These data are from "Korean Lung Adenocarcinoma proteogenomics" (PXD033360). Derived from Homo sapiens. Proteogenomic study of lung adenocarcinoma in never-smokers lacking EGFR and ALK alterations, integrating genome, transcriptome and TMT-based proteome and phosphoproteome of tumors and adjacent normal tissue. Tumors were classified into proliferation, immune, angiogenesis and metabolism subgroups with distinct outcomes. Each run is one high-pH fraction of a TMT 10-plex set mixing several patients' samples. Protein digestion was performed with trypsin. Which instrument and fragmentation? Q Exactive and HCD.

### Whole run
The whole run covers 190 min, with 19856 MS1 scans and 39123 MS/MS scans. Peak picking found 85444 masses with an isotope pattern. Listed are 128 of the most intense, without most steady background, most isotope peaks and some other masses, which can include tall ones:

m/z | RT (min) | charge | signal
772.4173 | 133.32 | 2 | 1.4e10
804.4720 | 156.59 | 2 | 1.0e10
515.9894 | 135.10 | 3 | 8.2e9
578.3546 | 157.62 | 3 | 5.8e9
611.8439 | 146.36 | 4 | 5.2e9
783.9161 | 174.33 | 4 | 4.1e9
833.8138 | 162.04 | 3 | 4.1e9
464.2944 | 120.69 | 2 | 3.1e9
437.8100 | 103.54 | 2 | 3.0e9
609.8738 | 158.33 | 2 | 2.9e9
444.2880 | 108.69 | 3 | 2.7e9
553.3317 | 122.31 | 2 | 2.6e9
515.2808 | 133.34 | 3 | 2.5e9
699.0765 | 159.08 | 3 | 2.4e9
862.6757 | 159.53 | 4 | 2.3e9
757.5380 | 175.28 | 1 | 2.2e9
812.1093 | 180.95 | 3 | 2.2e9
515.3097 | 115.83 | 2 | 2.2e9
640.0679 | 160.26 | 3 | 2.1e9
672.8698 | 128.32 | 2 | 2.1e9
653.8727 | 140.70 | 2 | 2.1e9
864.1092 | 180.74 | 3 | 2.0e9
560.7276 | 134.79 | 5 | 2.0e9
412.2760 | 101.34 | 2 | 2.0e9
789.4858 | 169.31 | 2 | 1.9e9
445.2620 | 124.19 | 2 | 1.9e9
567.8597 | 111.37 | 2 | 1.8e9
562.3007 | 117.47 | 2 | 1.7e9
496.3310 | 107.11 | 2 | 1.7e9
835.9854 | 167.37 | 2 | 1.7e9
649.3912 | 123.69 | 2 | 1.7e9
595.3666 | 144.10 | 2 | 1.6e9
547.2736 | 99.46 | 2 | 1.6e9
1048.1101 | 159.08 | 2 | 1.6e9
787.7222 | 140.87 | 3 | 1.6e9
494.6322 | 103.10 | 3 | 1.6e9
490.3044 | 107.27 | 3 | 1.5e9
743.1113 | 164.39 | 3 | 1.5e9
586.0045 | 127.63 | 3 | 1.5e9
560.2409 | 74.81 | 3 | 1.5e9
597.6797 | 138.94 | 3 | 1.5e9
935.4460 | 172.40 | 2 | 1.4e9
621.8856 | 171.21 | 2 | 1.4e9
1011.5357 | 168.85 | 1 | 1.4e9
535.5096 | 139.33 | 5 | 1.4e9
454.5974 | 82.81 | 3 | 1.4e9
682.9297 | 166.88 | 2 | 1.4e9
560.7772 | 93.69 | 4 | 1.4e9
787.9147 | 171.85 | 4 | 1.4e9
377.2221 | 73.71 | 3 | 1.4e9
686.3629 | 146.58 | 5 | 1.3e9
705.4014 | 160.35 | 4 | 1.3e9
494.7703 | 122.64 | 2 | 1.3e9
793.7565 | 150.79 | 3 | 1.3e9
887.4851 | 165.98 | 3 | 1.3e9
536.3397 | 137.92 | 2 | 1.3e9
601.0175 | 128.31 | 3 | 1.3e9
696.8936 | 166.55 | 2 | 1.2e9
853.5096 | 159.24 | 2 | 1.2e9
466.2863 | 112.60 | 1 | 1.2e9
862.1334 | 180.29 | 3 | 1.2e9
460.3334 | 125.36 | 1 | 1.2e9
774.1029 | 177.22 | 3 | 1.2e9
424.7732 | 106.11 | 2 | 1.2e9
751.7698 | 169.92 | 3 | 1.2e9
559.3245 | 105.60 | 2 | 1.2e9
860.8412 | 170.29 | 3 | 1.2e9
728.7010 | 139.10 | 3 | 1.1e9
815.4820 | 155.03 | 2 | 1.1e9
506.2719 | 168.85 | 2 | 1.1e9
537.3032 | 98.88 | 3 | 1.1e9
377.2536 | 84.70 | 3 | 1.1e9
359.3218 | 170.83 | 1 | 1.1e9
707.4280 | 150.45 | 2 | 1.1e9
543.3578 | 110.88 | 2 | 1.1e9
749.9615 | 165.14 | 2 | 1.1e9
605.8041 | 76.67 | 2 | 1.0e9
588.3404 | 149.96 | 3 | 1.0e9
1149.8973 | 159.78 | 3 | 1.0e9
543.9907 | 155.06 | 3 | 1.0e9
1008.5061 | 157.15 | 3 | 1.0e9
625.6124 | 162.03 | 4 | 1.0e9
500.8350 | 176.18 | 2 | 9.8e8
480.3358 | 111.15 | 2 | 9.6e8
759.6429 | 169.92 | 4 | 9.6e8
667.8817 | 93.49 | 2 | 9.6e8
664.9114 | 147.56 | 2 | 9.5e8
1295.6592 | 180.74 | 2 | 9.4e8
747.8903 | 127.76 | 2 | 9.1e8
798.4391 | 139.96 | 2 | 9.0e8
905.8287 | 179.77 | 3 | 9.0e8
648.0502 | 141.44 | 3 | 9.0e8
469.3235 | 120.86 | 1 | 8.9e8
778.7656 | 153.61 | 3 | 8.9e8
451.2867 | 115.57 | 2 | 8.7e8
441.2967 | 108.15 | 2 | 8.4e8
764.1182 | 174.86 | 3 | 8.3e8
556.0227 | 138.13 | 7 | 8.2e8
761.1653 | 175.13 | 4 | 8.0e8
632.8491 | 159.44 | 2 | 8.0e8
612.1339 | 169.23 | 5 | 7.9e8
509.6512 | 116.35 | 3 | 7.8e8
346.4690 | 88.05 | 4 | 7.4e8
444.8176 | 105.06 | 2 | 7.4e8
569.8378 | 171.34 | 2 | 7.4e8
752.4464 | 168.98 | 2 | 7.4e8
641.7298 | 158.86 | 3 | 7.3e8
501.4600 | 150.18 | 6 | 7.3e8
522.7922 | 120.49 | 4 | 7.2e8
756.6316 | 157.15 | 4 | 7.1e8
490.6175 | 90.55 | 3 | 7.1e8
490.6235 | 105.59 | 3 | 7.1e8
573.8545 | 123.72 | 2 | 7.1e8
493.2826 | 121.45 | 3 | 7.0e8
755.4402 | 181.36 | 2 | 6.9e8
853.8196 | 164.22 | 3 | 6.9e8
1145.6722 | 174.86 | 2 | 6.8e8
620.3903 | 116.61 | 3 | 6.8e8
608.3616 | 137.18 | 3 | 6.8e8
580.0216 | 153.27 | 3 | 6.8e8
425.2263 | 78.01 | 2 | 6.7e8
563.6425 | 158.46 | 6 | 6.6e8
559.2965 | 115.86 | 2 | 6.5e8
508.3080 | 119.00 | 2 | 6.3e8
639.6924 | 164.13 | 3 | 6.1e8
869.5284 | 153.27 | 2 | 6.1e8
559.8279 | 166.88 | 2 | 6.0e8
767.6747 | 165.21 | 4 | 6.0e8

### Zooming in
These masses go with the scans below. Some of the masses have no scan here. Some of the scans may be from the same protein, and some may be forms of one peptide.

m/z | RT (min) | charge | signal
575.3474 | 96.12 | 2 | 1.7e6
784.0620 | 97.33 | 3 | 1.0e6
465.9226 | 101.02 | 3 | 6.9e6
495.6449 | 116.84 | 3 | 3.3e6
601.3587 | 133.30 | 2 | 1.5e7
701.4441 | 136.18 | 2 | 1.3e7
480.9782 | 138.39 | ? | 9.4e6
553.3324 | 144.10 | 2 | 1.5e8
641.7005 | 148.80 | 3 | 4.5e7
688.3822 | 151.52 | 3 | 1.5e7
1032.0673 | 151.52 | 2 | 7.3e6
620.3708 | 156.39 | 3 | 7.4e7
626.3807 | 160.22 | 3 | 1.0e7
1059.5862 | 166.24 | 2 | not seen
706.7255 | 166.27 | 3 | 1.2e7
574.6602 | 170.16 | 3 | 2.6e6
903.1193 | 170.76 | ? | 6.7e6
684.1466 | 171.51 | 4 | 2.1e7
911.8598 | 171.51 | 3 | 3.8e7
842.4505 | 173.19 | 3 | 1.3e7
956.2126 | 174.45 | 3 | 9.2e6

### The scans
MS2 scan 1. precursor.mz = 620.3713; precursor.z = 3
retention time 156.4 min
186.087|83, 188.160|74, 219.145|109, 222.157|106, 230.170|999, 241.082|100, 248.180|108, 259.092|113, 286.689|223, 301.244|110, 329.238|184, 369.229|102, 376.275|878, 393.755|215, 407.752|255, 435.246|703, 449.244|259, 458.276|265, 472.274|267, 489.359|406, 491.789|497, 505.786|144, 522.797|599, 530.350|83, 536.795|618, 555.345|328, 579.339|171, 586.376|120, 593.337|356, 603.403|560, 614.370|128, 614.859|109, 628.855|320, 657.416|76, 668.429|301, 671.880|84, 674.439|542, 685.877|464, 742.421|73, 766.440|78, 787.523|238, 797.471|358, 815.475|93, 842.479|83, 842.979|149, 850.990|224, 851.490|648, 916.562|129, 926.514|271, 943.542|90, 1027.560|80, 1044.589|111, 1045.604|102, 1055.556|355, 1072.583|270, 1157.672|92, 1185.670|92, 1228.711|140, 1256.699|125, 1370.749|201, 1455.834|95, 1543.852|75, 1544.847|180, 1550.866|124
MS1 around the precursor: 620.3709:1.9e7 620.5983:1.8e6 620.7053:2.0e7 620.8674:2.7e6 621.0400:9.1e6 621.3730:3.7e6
Leading candidate: (+229.16)-VSRLEEELANLK(+229.16) - 99%
Source protein: Golgin subfamily B member 1 (GOLGB1, Q14789)
Explained peaks: 230.170 -> whole tag, 376.275 -> y1, 536.795 -> b7++, 603.403 -> y3, 674.439 -> y4, 685.877 -> b10++, 489.359 -> y2, 797.471 -> b5-NH3, 593.337 -> b8++, 1055.556 -> b7-NH3, 555.345 -> b3-NH3, 628.855 -> b9++, 668.429 -> b4-NH3, 926.514 -> b6-NH3, 1072.583 -> b7, 472.274 -> b6++, 407.752 -> b5++, 787.523 -> y5, 286.689 -> b3++, 1370.749 -> b10, 329.238 -> b1, 1228.711 -> a9, 916.562 -> y6, 614.370 -> parent-H2O+++, 1256.699 -> b9, 586.376 -> y3-NH3, 259.092 -> int(EE), 1044.589 -> a7, 301.244 -> a1, 1045.604 -> y7, 241.082 -> int(EE-H2O), 1157.672 -> a8, 1185.670 -> b8, 943.542 -> b6, 186.087 -> int(AN), 657.416 -> y4-NH3, 742.421 -> b11++

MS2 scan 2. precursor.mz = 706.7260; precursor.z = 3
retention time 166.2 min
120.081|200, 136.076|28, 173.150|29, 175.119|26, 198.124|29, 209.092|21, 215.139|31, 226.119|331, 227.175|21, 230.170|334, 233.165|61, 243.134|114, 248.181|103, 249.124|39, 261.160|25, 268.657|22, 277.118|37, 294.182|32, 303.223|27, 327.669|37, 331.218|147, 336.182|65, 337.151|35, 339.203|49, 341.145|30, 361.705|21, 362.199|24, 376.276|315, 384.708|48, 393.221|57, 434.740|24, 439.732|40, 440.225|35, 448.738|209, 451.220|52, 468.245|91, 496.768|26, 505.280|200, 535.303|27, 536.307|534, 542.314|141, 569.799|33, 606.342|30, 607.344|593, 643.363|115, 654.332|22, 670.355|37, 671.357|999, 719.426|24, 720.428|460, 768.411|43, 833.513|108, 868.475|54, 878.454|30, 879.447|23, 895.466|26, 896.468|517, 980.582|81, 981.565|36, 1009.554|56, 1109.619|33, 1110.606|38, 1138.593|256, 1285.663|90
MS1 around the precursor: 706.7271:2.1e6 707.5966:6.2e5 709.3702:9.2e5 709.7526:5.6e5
Leading candidate: (+229.16)-TPNEPQLEFILAC(+57.02)K(+229.16) - 99%
Source protein: Inositol polyphosphate 4-phosphatase type II (INPP4B, O15327)
Explained peaks: 671.357 -> b4, 607.344 -> y3, 536.307 -> y2, 896.468 -> b6, 720.428 -> y4, 230.170 -> whole tag, 226.119 -> int(PQ), 376.276 -> y1, 1138.593 -> b8, 120.081 -> immonium F, 331.218 -> b1, 542.314 -> b3, 643.363 -> a4, 243.134 -> int(LE), 833.513 -> y5, 468.245 -> int(EPQL), 1285.663 -> b9, 980.582 -> y6, 233.165 -> int(FI-CO), 1009.554 -> b7, 868.475 -> a6, 339.203 -> int(PQL), 768.411 -> b5, 249.124 -> int(EF-CO), 1110.606 -> a8, 277.118 -> int(EF), 1109.619 -> y7, 215.139 -> int(LE-CO), 341.145 -> int(PNE), 878.454 -> b6-H2O, 198.124 -> int(PQ-CO), 303.223 -> a1, 261.160 -> int(FI), 879.447 -> b6-NH3, 654.332 -> b4-NH3, 268.657 -> y2++, 227.175 -> int(IL)

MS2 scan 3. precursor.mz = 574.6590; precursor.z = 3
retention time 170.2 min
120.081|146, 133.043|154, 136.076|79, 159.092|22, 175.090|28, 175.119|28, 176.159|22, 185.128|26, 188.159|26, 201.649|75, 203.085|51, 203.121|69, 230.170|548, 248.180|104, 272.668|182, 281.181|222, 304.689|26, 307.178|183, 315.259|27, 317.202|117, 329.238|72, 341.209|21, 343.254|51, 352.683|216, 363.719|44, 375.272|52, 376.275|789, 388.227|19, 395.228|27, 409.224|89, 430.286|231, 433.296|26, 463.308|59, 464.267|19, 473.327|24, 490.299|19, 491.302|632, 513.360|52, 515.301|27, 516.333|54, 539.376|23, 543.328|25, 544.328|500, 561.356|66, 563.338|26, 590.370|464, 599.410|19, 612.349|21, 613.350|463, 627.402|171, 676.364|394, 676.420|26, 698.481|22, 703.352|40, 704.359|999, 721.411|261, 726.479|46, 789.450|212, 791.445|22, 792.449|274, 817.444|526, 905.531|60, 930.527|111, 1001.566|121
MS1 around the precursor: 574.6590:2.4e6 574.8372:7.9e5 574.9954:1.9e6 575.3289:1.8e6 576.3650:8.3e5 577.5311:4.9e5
Leading candidate: (+229.16)-SLNC(+57.02)IIAMVDK(+229.16) - 99%
Source protein: Inositol polyphosphate 4-phosphatase type II (INPP4B, O15327)
Explained peaks: 704.359 -> b4, 376.275 -> y1, 491.302 -> y2, 230.170 -> whole tag, 817.444 -> b5, 544.328 -> b3, 590.370 -> y3, 676.364 -> a4, 792.449 -> y5, 721.411 -> y4, 430.286 -> b2, 789.450 -> a5, 133.043 -> immonium C(cam), 1001.566 -> b7, 317.202 -> b1, 930.527 -> b6, 905.531 -> y6, 516.333 -> a3, 203.085 -> int(AM), 175.090 -> int(AM-CO), 185.128 -> int(IA)

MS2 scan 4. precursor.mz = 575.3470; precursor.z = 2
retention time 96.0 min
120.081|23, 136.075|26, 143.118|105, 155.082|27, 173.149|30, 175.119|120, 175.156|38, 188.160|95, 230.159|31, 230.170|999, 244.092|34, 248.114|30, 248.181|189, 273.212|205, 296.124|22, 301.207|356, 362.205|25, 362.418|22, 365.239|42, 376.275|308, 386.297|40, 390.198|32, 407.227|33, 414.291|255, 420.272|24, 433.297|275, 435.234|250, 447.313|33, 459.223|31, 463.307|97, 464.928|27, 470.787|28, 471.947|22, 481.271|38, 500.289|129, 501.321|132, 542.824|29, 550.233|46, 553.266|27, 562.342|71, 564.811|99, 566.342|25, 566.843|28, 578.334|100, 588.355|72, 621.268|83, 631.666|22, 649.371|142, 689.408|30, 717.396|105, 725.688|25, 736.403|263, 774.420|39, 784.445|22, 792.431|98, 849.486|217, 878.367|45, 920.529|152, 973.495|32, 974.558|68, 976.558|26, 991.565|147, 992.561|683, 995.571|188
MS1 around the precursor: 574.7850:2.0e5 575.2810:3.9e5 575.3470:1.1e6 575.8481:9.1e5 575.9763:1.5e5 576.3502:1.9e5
Leading candidate: (+229.16)-ALSSEGK(+229.16) - 85%
Explained peaks: 230.170 -> whole tag, 301.207 -> b1, 376.275 -> y1, 433.297 -> y2, 736.403 -> y5, 414.291 -> b2, 849.486 -> y6, 273.212 -> a1, 649.371 -> y4, 501.321 -> b3, 717.396 -> b5, 588.355 -> b4, 562.342 -> y3, 386.297 -> a2, 774.420 -> b6, 566.843 -> parent-H2O++ 13C, 566.342 -> parent-H2O++

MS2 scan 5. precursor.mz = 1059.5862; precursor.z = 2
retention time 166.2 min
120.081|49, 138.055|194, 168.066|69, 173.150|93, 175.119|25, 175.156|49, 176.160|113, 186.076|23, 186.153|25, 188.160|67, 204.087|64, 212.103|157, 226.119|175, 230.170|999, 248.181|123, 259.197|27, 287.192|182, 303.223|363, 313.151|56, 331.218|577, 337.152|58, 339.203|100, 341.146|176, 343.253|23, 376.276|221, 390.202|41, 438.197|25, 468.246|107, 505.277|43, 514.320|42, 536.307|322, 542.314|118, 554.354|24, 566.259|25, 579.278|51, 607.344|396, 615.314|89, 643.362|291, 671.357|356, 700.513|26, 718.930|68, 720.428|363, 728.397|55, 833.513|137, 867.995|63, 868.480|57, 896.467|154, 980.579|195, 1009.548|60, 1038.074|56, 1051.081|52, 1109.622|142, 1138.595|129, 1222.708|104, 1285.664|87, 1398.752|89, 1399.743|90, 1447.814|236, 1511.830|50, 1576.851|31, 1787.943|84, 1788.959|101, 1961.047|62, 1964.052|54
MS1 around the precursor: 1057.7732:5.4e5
Same neutral mass as scan 2, in a different charge state and at about the same time. Recurring here: that scan's b9, y1, y2, y3, y4, y5, y6 and y7.
Leading candidate: (+229.16)-TPNEPQLEFILAC(+57.02)K(+229.16) - 99%
Source protein: Inositol polyphosphate 4-phosphatase type II (INPP4B, O15327)
Explained peaks: 230.170 -> whole tag, 331.218 -> b1, 607.344 -> y3, 720.428 -> y4, 303.223 -> a1, 671.357 -> b4, 536.307 -> y2, 643.362 -> a4, 1447.814 -> y10, 376.276 -> y1, 980.579 -> y6, 341.146 -> int(PNE), 226.119 -> int(PQ), 212.103 -> int(PN), 896.467 -> b6, 1109.622 -> y7, 833.513 -> y5, 1138.595 -> b8, 542.314 -> b3, 468.246 -> int(EPQL), 1222.708 -> y8, 1788.959 -> y13 13C, 339.203 -> int(PQL), 615.314 -> int(PQLEF), 1398.752 -> b10, 1285.664 -> b9, 1787.943 -> y13, 1009.548 -> b7, 728.397 -> int(PQLEFI), 1051.081 -> parent-NH3++, 1511.830 -> b11, 120.081 -> immonium F, 514.320 -> a3, 390.202 -> int(LEF), 1576.851 -> y11, 566.259 -> int(PNEPQ), 438.197 -> int(PNEP)

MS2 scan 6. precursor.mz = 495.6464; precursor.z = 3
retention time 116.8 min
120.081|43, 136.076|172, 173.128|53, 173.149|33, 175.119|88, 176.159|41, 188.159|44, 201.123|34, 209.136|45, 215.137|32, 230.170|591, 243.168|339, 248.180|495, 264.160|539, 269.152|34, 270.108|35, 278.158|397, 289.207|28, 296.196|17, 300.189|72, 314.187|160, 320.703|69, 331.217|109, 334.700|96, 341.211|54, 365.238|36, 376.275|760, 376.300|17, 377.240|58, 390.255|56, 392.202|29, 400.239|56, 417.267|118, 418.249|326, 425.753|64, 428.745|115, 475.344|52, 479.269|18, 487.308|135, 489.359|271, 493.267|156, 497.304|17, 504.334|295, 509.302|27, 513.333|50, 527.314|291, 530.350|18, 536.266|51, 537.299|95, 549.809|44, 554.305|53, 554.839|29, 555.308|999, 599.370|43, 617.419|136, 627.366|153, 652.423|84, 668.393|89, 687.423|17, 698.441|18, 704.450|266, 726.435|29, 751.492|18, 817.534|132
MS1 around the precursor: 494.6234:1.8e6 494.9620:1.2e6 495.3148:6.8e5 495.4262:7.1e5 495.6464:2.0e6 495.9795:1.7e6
Leading candidate: (+229.16)-TSHILSLQK(+229.16) - 99%
Source protein: Golgin subfamily B member 1 (GOLGB1, Q14789)
Explained peaks: 555.308 -> b3, 376.275 -> y1, 230.170 -> whole tag, 278.158 -> b3++, 418.249 -> b2, 504.334 -> y2, 527.314 -> a3, 704.450 -> y4, 617.419 -> y3, 487.308 -> y2-NH3, 817.534 -> y5, 331.217 -> b1, 334.700 -> b4++, 537.299 -> b3-H2O, 668.393 -> b4, 425.753 -> b6-H2O++, 400.239 -> b2-H2O, 390.255 -> a2, 173.128 -> int(LS-CO), 269.152 -> b3-H2O++, 201.123 -> int(LS), 687.423 -> y4-NH3

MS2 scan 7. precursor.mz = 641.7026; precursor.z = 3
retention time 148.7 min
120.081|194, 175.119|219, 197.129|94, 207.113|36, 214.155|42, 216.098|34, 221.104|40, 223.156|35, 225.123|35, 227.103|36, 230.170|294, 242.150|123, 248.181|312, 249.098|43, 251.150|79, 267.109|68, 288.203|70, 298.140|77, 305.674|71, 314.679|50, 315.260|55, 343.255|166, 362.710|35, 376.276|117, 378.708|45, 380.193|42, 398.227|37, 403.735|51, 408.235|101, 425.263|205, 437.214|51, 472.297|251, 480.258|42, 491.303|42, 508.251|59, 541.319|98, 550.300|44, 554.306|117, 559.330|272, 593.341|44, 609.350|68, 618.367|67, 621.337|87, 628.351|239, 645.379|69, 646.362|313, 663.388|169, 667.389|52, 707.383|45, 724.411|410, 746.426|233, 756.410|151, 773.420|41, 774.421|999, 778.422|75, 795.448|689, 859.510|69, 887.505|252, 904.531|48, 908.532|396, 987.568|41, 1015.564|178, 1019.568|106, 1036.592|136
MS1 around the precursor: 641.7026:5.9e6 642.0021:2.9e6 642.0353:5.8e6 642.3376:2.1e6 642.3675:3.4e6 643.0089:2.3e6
Leading candidate: (+229.16)-LESSQLQIAGLEHLR - 99%
Source protein: Golgin subfamily B member 1 (GOLGB1, Q14789)
Explained peaks: 774.421 -> b5, 795.448 -> y7, 724.411 -> y6, 908.532 -> y8, 646.362 -> b4, 230.170 -> whole tag, 559.330 -> b3, 887.505 -> b6, 472.297 -> b2, 628.351 -> b4-H2O, 746.426 -> a5, 175.119 -> y1, 425.263 -> y3, 1015.564 -> b7, 343.255 -> b1, 756.410 -> b5-H2O, 1036.592 -> y9, 242.150 -> int(QL), 554.306 -> y4, 1019.568 -> y9-NH3, 408.235 -> y3-NH3, 541.319 -> b3-H2O, 251.150 -> int(HL), 778.422 -> y7-NH3, 288.203 -> y2, 859.510 -> a6, 267.109 -> int(EH), 618.367 -> a4, 315.260 -> a1, 667.389 -> y5, 437.214 -> int(GLEH), 707.383 -> y6-NH3, 249.098 -> int(EH-H2O), 380.193 -> int(LEH), 214.155 -> int(QL-CO), 987.568 -> a7, 398.227 -> y7++, 362.710 -> y6++, 223.156 -> int(HL-CO), 216.098 -> int(SQ)

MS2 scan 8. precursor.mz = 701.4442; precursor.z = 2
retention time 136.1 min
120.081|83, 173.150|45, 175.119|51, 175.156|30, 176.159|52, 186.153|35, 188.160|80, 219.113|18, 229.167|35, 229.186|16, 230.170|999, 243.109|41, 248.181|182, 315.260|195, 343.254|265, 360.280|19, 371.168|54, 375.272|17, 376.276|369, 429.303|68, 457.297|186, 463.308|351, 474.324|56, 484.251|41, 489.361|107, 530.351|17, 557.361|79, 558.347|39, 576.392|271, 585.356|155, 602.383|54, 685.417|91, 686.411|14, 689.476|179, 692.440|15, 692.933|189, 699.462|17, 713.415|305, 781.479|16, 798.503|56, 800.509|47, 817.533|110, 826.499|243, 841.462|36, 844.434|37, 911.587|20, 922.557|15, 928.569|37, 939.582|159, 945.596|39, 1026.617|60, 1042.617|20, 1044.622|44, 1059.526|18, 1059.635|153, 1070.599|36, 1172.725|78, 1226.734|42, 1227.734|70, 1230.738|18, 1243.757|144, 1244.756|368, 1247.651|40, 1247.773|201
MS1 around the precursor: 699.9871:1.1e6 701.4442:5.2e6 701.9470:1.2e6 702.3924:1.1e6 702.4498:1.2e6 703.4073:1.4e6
Leading candidate: (+229.16)-LNQQLLSK(+229.16) - 99%
Source protein: Golgin subfamily B member 1 (GOLGB1, Q14789)
Explained peaks: 230.170 -> whole tag, 376.276 -> y1, 463.308 -> y2, 713.415 -> b4, 576.392 -> y3, 343.254 -> b1, 826.499 -> b5, 315.260 -> a1, 692.933 -> parent-NH3++, 457.297 -> b2, 689.476 -> y4, 939.582 -> b6, 585.356 -> b3, 1059.635 -> y7, 817.533 -> y5, 685.417 -> a4, 557.361 -> a3, 429.303 -> a2, 1026.617 -> b7, 798.503 -> a5, 371.168 -> int(NQQ), 800.509 -> y5-NH3, 243.109 -> int(NQ), 484.251 -> int(NQQL), 945.596 -> y6, 928.569 -> y6-NH3, 1042.617 -> y7-NH3, 911.587 -> a6, 922.557 -> b6-NH3, 692.440 -> parent-H2O++
Probable co-eluting peptide: (+229.16)-LNTPGELC(+57.02)IR, 2+, precursor 701.39. Ions: 175.119 -> y1, 558.347 -> b3, 841.462 -> b6, 844.434 -> y7, 1059.526 -> y9

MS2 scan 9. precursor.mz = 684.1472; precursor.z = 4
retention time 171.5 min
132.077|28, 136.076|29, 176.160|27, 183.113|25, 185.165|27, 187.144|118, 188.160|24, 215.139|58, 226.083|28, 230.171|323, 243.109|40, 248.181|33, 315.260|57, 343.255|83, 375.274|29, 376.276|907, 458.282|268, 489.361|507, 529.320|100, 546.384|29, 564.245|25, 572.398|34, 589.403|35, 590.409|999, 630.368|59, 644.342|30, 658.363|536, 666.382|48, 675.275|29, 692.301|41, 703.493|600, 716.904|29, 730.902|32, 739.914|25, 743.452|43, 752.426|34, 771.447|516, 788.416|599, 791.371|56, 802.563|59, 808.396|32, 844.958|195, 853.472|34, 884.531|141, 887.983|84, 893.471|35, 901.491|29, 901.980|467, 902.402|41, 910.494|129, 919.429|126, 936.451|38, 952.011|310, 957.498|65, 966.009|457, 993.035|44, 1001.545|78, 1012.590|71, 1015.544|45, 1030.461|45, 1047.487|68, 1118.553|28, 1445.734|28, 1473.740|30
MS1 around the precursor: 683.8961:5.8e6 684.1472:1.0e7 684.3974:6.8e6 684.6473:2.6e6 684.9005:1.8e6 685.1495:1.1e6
Leading candidate: (+229.16)-LDAELIQYREDLNQVITIK(+229.16) with an M+1 precursor - 99%
Source protein: Golgin subfamily B member 1 (GOLGB1, Q14789)
Explained peaks: 590.409 -> y3, 376.276 -> y1, 703.493 -> y4, 788.416 -> b11++, 658.363 -> b4, 771.447 -> b5, 489.361 -> y2, 901.980 -> b13++, 966.009 -> b14++, 230.171 -> whole tag, 458.282 -> b2, 844.958 -> b12++, 884.531 -> b6, 187.144 -> int(IT-CO), 529.320 -> b3, 343.255 -> b1, 1012.590 -> b7, 957.498 -> b14-NH3++, 802.563 -> y5, 630.368 -> a4, 215.139 -> int(IT), 315.260 -> a1, 666.382 -> b9++, 1015.544 -> b15++, 743.452 -> a5, 243.109 -> int(NQ), 893.471 -> b13-NH3++, 572.398 -> y3-H2O, 730.902 -> b10++, 136.076 -> immonium Y, 564.245 -> int(YRED)

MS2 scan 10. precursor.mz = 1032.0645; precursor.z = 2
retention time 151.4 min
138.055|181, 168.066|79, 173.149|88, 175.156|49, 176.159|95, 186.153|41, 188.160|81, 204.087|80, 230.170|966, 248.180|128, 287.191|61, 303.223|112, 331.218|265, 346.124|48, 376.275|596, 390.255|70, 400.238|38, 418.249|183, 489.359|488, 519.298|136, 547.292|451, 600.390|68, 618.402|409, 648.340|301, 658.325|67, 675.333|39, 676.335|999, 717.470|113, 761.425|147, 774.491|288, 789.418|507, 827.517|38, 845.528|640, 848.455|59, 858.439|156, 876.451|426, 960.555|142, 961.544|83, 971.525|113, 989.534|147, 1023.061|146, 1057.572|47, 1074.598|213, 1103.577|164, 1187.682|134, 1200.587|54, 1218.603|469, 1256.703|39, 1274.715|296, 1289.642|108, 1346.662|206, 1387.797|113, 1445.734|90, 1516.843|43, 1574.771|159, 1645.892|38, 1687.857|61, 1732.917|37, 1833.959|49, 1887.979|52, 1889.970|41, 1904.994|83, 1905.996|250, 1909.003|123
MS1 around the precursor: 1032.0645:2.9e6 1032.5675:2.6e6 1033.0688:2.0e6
Leading candidate: (+229.16)-TSEEISLNDAGVELK(+229.16) - 99%
Source protein: Golgin subfamily B member 1 (GOLGB1, Q14789)
Explained peaks: 676.335 -> b4, 230.170 -> whole tag, 845.528 -> y6, 376.275 -> y1, 789.418 -> b5, 489.359 -> y2, 1218.603 -> b9, 547.292 -> b3, 876.451 -> b6, 618.402 -> y3, 648.340 -> a4, 1274.715 -> y10, 774.491 -> y5, 331.218 -> b1, 1074.598 -> y8, 1346.662 -> b11, 418.249 -> b2, 1103.577 -> b8, 1574.771 -> b13, 858.439 -> b6-H2O, 761.425 -> a5, 989.534 -> b7, 1023.061 -> parent-H2O++, 960.555 -> y7, 519.298 -> a3, 1187.682 -> y9, 717.470 -> y4, 971.525 -> b7-H2O, 1387.797 -> y11, 303.223 -> a1, 1289.642 -> b10, 1445.734 -> b12, 961.544 -> a7, 390.255 -> a2, 600.390 -> y3-H2O, 658.325 -> b4-H2O, 1687.857 -> b14, 848.455 -> a6, 1200.587 -> b9-H2O, 346.124 -> int(SEE), 1057.572 -> y8-NH3, 1516.843 -> y12, 1256.703 -> y10-H2O, 1645.892 -> y13, 827.517 -> y6-H2O, 400.238 -> b2-H2O, 1732.917 -> y14

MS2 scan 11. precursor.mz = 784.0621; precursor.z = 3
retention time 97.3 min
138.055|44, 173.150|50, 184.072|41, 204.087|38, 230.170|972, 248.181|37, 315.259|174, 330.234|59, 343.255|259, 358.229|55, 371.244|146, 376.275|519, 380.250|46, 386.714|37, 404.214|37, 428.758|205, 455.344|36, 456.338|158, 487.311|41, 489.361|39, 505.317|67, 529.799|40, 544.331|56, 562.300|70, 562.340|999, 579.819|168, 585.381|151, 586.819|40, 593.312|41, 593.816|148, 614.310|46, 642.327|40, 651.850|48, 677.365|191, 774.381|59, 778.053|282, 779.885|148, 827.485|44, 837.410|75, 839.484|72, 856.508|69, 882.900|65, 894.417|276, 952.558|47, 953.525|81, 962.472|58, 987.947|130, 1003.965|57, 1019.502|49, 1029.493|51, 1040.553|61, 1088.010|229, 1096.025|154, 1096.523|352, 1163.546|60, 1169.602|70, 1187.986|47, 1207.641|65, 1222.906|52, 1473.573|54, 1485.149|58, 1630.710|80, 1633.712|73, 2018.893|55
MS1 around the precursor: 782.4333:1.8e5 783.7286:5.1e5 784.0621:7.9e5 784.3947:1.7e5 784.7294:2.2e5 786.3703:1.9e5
Leading candidate: (+229.16)-LIERDGGSEGSGGNNDGEK(+229.16) with an M+1 precursor - 99%
Source protein: Inositol polyphosphate 4-phosphatase type II (INPP4B, O15327)
Explained peaks: 562.340 -> y3, 230.170 -> whole tag, 376.275 -> y1, 778.053 -> parent-NH3+++, 894.417 -> b16++, 343.255 -> b1, 428.758 -> b5++, 677.365 -> y4, 315.259 -> a1, 456.338 -> b2, 585.381 -> b3, 593.816 -> b9++, 779.885 -> b14++, 371.244 -> b4++, 953.525 -> b7-NH3, 839.484 -> b5-NH3, 1169.602 -> b9-NH3, 856.508 -> b5, 505.317 -> y2, 882.900 -> y16++, 1040.553 -> b8-NH3, 1163.546 -> y10, 774.381 -> y5-NH3, 962.472 -> y7, 1003.965 -> y18++, 544.331 -> y3-H2O, 1019.502 -> y8, 487.311 -> y2-H2O

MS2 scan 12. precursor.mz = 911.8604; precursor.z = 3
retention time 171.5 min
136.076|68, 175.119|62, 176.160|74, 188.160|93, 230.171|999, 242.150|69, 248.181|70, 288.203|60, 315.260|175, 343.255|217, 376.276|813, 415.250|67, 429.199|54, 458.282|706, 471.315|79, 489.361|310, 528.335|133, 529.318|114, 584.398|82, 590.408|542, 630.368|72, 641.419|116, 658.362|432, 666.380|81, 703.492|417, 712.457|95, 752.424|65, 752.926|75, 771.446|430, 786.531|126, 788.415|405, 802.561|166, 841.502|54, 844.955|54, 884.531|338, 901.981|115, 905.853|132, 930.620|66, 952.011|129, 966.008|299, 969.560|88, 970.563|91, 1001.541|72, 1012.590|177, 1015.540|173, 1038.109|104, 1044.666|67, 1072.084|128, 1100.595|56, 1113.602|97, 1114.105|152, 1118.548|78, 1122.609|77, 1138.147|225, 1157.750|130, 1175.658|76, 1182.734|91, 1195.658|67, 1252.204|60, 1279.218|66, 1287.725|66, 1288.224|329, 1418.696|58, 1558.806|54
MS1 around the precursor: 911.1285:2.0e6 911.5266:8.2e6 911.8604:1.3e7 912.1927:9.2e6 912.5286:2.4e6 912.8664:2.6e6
Leading candidate: (+229.16)-LDAELIQYREDLNQVITIK(+229.16) with an M+1 precursor - 99%
Source protein: Golgin subfamily B member 1 (GOLGB1, Q14789)
Explained peaks: 230.171 -> whole tag, 376.276 -> y1, 458.282 -> b2, 590.408 -> y3, 658.362 -> b4, 771.446 -> b5, 703.492 -> y4, 788.415 -> b11++, 884.531 -> b6, 489.361 -> y2, 966.008 -> b14++, 1138.147 -> y17++, 343.255 -> b1, 1012.590 -> b7, 315.260 -> a1, 1015.540 -> b15++, 802.561 -> y5, 1114.105 -> b17-NH3++, 905.853 -> parent-NH3+++, 1157.750 -> y8, 1072.084 -> b16++, 901.981 -> b13++, 529.318 -> b3, 1038.109 -> y15++, 1113.602 -> b17-H2O++, 666.380 -> b9++, 1122.609 -> b17++, 1175.658 -> b8, 630.368 -> a4, 242.150 -> int(IQ), 136.076 -> immonium Y, 1195.658 -> y18++, 1044.666 -> y7, 930.620 -> y6, 429.199 -> int(DAEL), 844.955 -> b12++, 1558.806 -> b11-NH3

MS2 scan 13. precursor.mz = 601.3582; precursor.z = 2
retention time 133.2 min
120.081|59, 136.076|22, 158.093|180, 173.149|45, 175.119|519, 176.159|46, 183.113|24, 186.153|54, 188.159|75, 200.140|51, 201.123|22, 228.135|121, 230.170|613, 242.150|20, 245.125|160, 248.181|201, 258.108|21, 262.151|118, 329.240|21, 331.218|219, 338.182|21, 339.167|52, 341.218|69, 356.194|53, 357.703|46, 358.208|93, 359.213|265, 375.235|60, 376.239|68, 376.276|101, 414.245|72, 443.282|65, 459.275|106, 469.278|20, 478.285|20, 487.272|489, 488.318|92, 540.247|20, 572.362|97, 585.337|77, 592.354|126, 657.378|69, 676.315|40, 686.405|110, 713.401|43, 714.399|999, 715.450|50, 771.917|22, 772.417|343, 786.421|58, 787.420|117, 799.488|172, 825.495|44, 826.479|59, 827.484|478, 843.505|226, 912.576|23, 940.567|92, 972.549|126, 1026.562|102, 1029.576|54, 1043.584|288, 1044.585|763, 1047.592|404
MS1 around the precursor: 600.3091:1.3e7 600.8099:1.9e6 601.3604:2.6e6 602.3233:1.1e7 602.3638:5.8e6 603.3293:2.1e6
Leading candidate: (+229.16)-EQLNLLSR - 99%
Source protein: Golgin subfamily B member 1 (GOLGB1, Q14789)
Explained peaks: 714.399 -> b4, 230.170 -> whole tag, 175.119 -> y1, 487.272 -> b2, 827.484 -> b5, 359.213 -> b1, 843.505 -> y7, 331.218 -> a1, 158.093 -> y1-NH3, 799.488 -> a5, 245.125 -> y2-NH3, 592.354 -> parent-H2O++, 228.135 -> int(LN), 262.151 -> y2, 686.405 -> a4, 459.275 -> a2, 572.362 -> a3, 358.208 -> y3-NH3, 488.318 -> y4, 940.567 -> b6, 585.337 -> y5-NH3, 341.218 -> int(LNL), 375.235 -> y3, 826.479 -> y7-NH3, 356.194 -> int(QLN), 200.140 -> int(LN-CO), 715.450 -> y6, 825.495 -> y7-H2O, 183.113 -> int(LS-H2O), 912.576 -> a6, 201.123 -> int(LS), 469.278 -> int(QLNL), 242.150 -> int(QL)

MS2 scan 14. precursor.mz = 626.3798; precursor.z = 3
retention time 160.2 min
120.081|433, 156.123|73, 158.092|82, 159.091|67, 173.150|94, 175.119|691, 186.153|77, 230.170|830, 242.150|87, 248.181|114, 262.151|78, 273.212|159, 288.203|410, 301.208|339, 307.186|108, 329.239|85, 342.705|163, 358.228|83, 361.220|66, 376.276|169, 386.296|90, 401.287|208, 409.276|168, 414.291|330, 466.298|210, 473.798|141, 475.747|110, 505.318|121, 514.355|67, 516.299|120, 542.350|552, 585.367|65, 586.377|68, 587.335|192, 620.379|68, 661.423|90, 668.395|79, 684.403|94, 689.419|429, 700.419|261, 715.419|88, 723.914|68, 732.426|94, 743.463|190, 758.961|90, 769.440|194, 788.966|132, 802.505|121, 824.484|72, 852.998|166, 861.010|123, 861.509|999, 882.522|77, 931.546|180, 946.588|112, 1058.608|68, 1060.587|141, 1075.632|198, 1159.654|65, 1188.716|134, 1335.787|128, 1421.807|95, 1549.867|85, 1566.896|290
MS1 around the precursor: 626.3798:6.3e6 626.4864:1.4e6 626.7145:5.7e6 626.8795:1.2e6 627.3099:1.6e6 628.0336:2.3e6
Leading candidate: (+229.16)-ALQFLEEVK(+229.16)VSR - 99%
Source protein: T-complex protein 1 subunit zeta (CCT6A, P40227)
Explained peaks: 230.170 -> whole tag, 175.119 -> y1, 542.350 -> b3, 120.081 -> immonium F, 689.419 -> b4, 301.208 -> b1, 414.291 -> b2, 1075.632 -> y7, 931.546 -> b6, 409.276 -> y5++, 273.212 -> a1, 1060.587 -> b7, 473.798 -> y6++, 1188.716 -> y8, 788.966 -> y11++, 1335.787 -> y9, 802.505 -> b5, 946.588 -> y6, 732.426 -> y10++, 661.423 -> a4, 386.296 -> a2, 758.961 -> b9++, 715.419 -> int(EEVK(+229.16)), 242.150 -> int(LQ), 158.092 -> y1-NH3, 668.395 -> y9++, 262.151 -> y2, 586.377 -> int(EVK(+229.16)), 620.379 -> parent-H2O+++, 723.914 -> y10-NH3++, 1058.608 -> y7-NH3, 514.355 -> a3, 361.220 -> y3, 1159.654 -> b8

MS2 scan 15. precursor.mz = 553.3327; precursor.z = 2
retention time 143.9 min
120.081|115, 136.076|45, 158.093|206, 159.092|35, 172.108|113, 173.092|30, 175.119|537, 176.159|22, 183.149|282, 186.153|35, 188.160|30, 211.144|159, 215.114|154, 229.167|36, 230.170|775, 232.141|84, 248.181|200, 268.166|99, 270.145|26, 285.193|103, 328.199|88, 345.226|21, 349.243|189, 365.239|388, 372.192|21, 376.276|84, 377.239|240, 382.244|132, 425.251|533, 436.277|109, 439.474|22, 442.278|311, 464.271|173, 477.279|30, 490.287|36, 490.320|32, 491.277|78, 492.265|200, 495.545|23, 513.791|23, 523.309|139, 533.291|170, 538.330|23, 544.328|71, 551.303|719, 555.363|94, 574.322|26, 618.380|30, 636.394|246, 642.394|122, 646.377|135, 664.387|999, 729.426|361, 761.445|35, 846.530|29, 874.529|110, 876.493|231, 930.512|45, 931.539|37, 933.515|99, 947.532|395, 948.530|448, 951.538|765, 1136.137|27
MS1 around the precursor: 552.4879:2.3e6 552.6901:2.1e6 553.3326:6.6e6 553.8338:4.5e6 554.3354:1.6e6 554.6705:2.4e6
Leading candidate: (+229.16)-FSSLPLGR - 99%
Source protein: Nicotinamide N-methyltransferase (NNMT, P40261)
Explained peaks: 664.387 -> b4, 230.170 -> whole tag, 551.303 -> b3, 175.119 -> y1, 425.251 -> y4-NH3, 729.426 -> y7, 442.278 -> y4, 183.149 -> int(LP-CO), 636.394 -> a4, 377.239 -> b1, 158.093 -> y1-NH3, 349.243 -> a1, 464.271 -> b2, 533.291 -> b3-H2O, 211.144 -> int(LP), 215.114 -> y2-NH3, 523.309 -> a3, 646.377 -> b4-H2O, 642.394 -> y6, 120.081 -> immonium F, 874.529 -> b6, 436.277 -> a2, 268.166 -> int(PLG), 555.363 -> y5, 328.199 -> y3-NH3, 232.141 -> y2, 544.328 -> parent-H2O++, 931.539 -> b7, 761.445 -> b5, 846.530 -> a6, 538.330 -> y5-NH3, 345.226 -> y3

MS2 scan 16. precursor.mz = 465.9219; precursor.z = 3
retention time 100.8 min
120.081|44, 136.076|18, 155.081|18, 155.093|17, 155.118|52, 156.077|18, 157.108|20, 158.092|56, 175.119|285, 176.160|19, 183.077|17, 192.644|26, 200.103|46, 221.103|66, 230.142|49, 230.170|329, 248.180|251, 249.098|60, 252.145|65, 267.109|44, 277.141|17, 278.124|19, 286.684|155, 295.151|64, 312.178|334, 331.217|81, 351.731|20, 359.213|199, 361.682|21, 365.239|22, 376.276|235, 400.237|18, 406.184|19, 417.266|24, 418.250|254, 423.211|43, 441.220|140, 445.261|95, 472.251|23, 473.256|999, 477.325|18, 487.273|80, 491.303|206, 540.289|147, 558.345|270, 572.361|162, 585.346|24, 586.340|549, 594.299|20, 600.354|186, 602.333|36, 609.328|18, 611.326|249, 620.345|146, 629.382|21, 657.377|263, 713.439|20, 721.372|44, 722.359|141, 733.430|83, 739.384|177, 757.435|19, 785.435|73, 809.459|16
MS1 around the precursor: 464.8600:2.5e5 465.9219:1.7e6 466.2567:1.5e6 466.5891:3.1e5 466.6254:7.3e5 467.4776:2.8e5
Leading candidate: (+229.16)-ENLAQAVEHR - 99%
Source protein: Golgin subfamily B member 1 (GOLGB1, Q14789)
Explained peaks: 473.256 -> b2, 586.340 -> b3, 312.178 -> y2, 230.170 -> whole tag, 175.119 -> y1, 558.345 -> a3, 657.377 -> b4, 611.326 -> y5, 359.213 -> b1, 739.384 -> y6, 540.289 -> y4, 722.359 -> y6-NH3, 441.220 -> y3, 445.261 -> a2, 331.217 -> a1, 785.435 -> b5, 295.151 -> y2-NH3, 249.098 -> int(EH-H2O), 158.092 -> y1-NH3, 200.103 -> int(AQ), 267.109 -> int(EH), 721.372 -> y6-H2O, 423.211 -> y3-H2O, 361.682 -> y6-NH3++, 629.382 -> a4, 594.299 -> y5-NH3, 157.108 -> y1-H2O, 757.435 -> a5

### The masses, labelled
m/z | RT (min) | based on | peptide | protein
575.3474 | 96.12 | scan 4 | (+229.16)-ALSSEGK(+229.16) | -
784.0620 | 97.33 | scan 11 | (+229.16)-LIERDGGSEGSGGNNDGEK(+229.16) with an M+1 precursor | INPP4B
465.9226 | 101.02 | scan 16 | (+229.16)-ENLAQAVEHR | GOLGB1
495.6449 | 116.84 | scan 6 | (+229.16)-TSHILSLQK(+229.16) | GOLGB1
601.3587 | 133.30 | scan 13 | (+229.16)-EQLNLLSR | GOLGB1
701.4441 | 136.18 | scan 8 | (+229.16)-LNQQLLSK(+229.16) | GOLGB1
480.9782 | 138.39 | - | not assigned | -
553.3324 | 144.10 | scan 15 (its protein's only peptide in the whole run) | (+229.16)-FSSLPLGR | NNMT (rests on one peptide)
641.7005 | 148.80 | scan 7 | (+229.16)-LESSQLQIAGLEHLR | GOLGB1
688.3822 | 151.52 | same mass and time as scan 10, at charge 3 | (+229.16)-TSEEISLNDAGVELK(+229.16) | GOLGB1
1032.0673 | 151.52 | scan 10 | (+229.16)-TSEEISLNDAGVELK(+229.16) | GOLGB1
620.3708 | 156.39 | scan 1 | (+229.16)-VSRLEEELANLK(+229.16) | GOLGB1
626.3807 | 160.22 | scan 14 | (+229.16)-ALQFLEEVK(+229.16)VSR | CCT6A
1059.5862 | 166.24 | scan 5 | (+229.16)-TPNEPQLEFILAC(+57.02)K(+229.16) | INPP4B
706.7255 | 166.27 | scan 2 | (+229.16)-TPNEPQLEFILAC(+57.02)K(+229.16) | INPP4B
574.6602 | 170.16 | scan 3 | (+229.16)-SLNC(+57.02)IIAMVDK(+229.16) | INPP4B
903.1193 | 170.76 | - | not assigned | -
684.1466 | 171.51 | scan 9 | (+229.16)-LDAELIQYREDLNQVITIK(+229.16) with an M+1 precursor | GOLGB1
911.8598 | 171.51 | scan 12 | (+229.16)-LDAELIQYREDLNQVITIK(+229.16) with an M+1 precursor | GOLGB1
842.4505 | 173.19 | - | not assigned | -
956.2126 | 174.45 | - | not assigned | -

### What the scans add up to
- Scans 1, 6, 7, 8, 9, 10, 12, 13 and 16: 8 peptides of Golgin subfamily B member 1 (GOLGB1, Q14789). These scans cover residues 378-386, 648-662, 933-940, 1009-1020, 1374-1388, 2061-2070, 2529-2547 and 2806-2813 of its 3259 residues.
- Scans 2, 3, 5 and 11: 3 peptides of Inositol polyphosphate 4-phosphatase type II (INPP4B, O15327). These scans cover residues 35-48 and 531-560 of its 924 residues.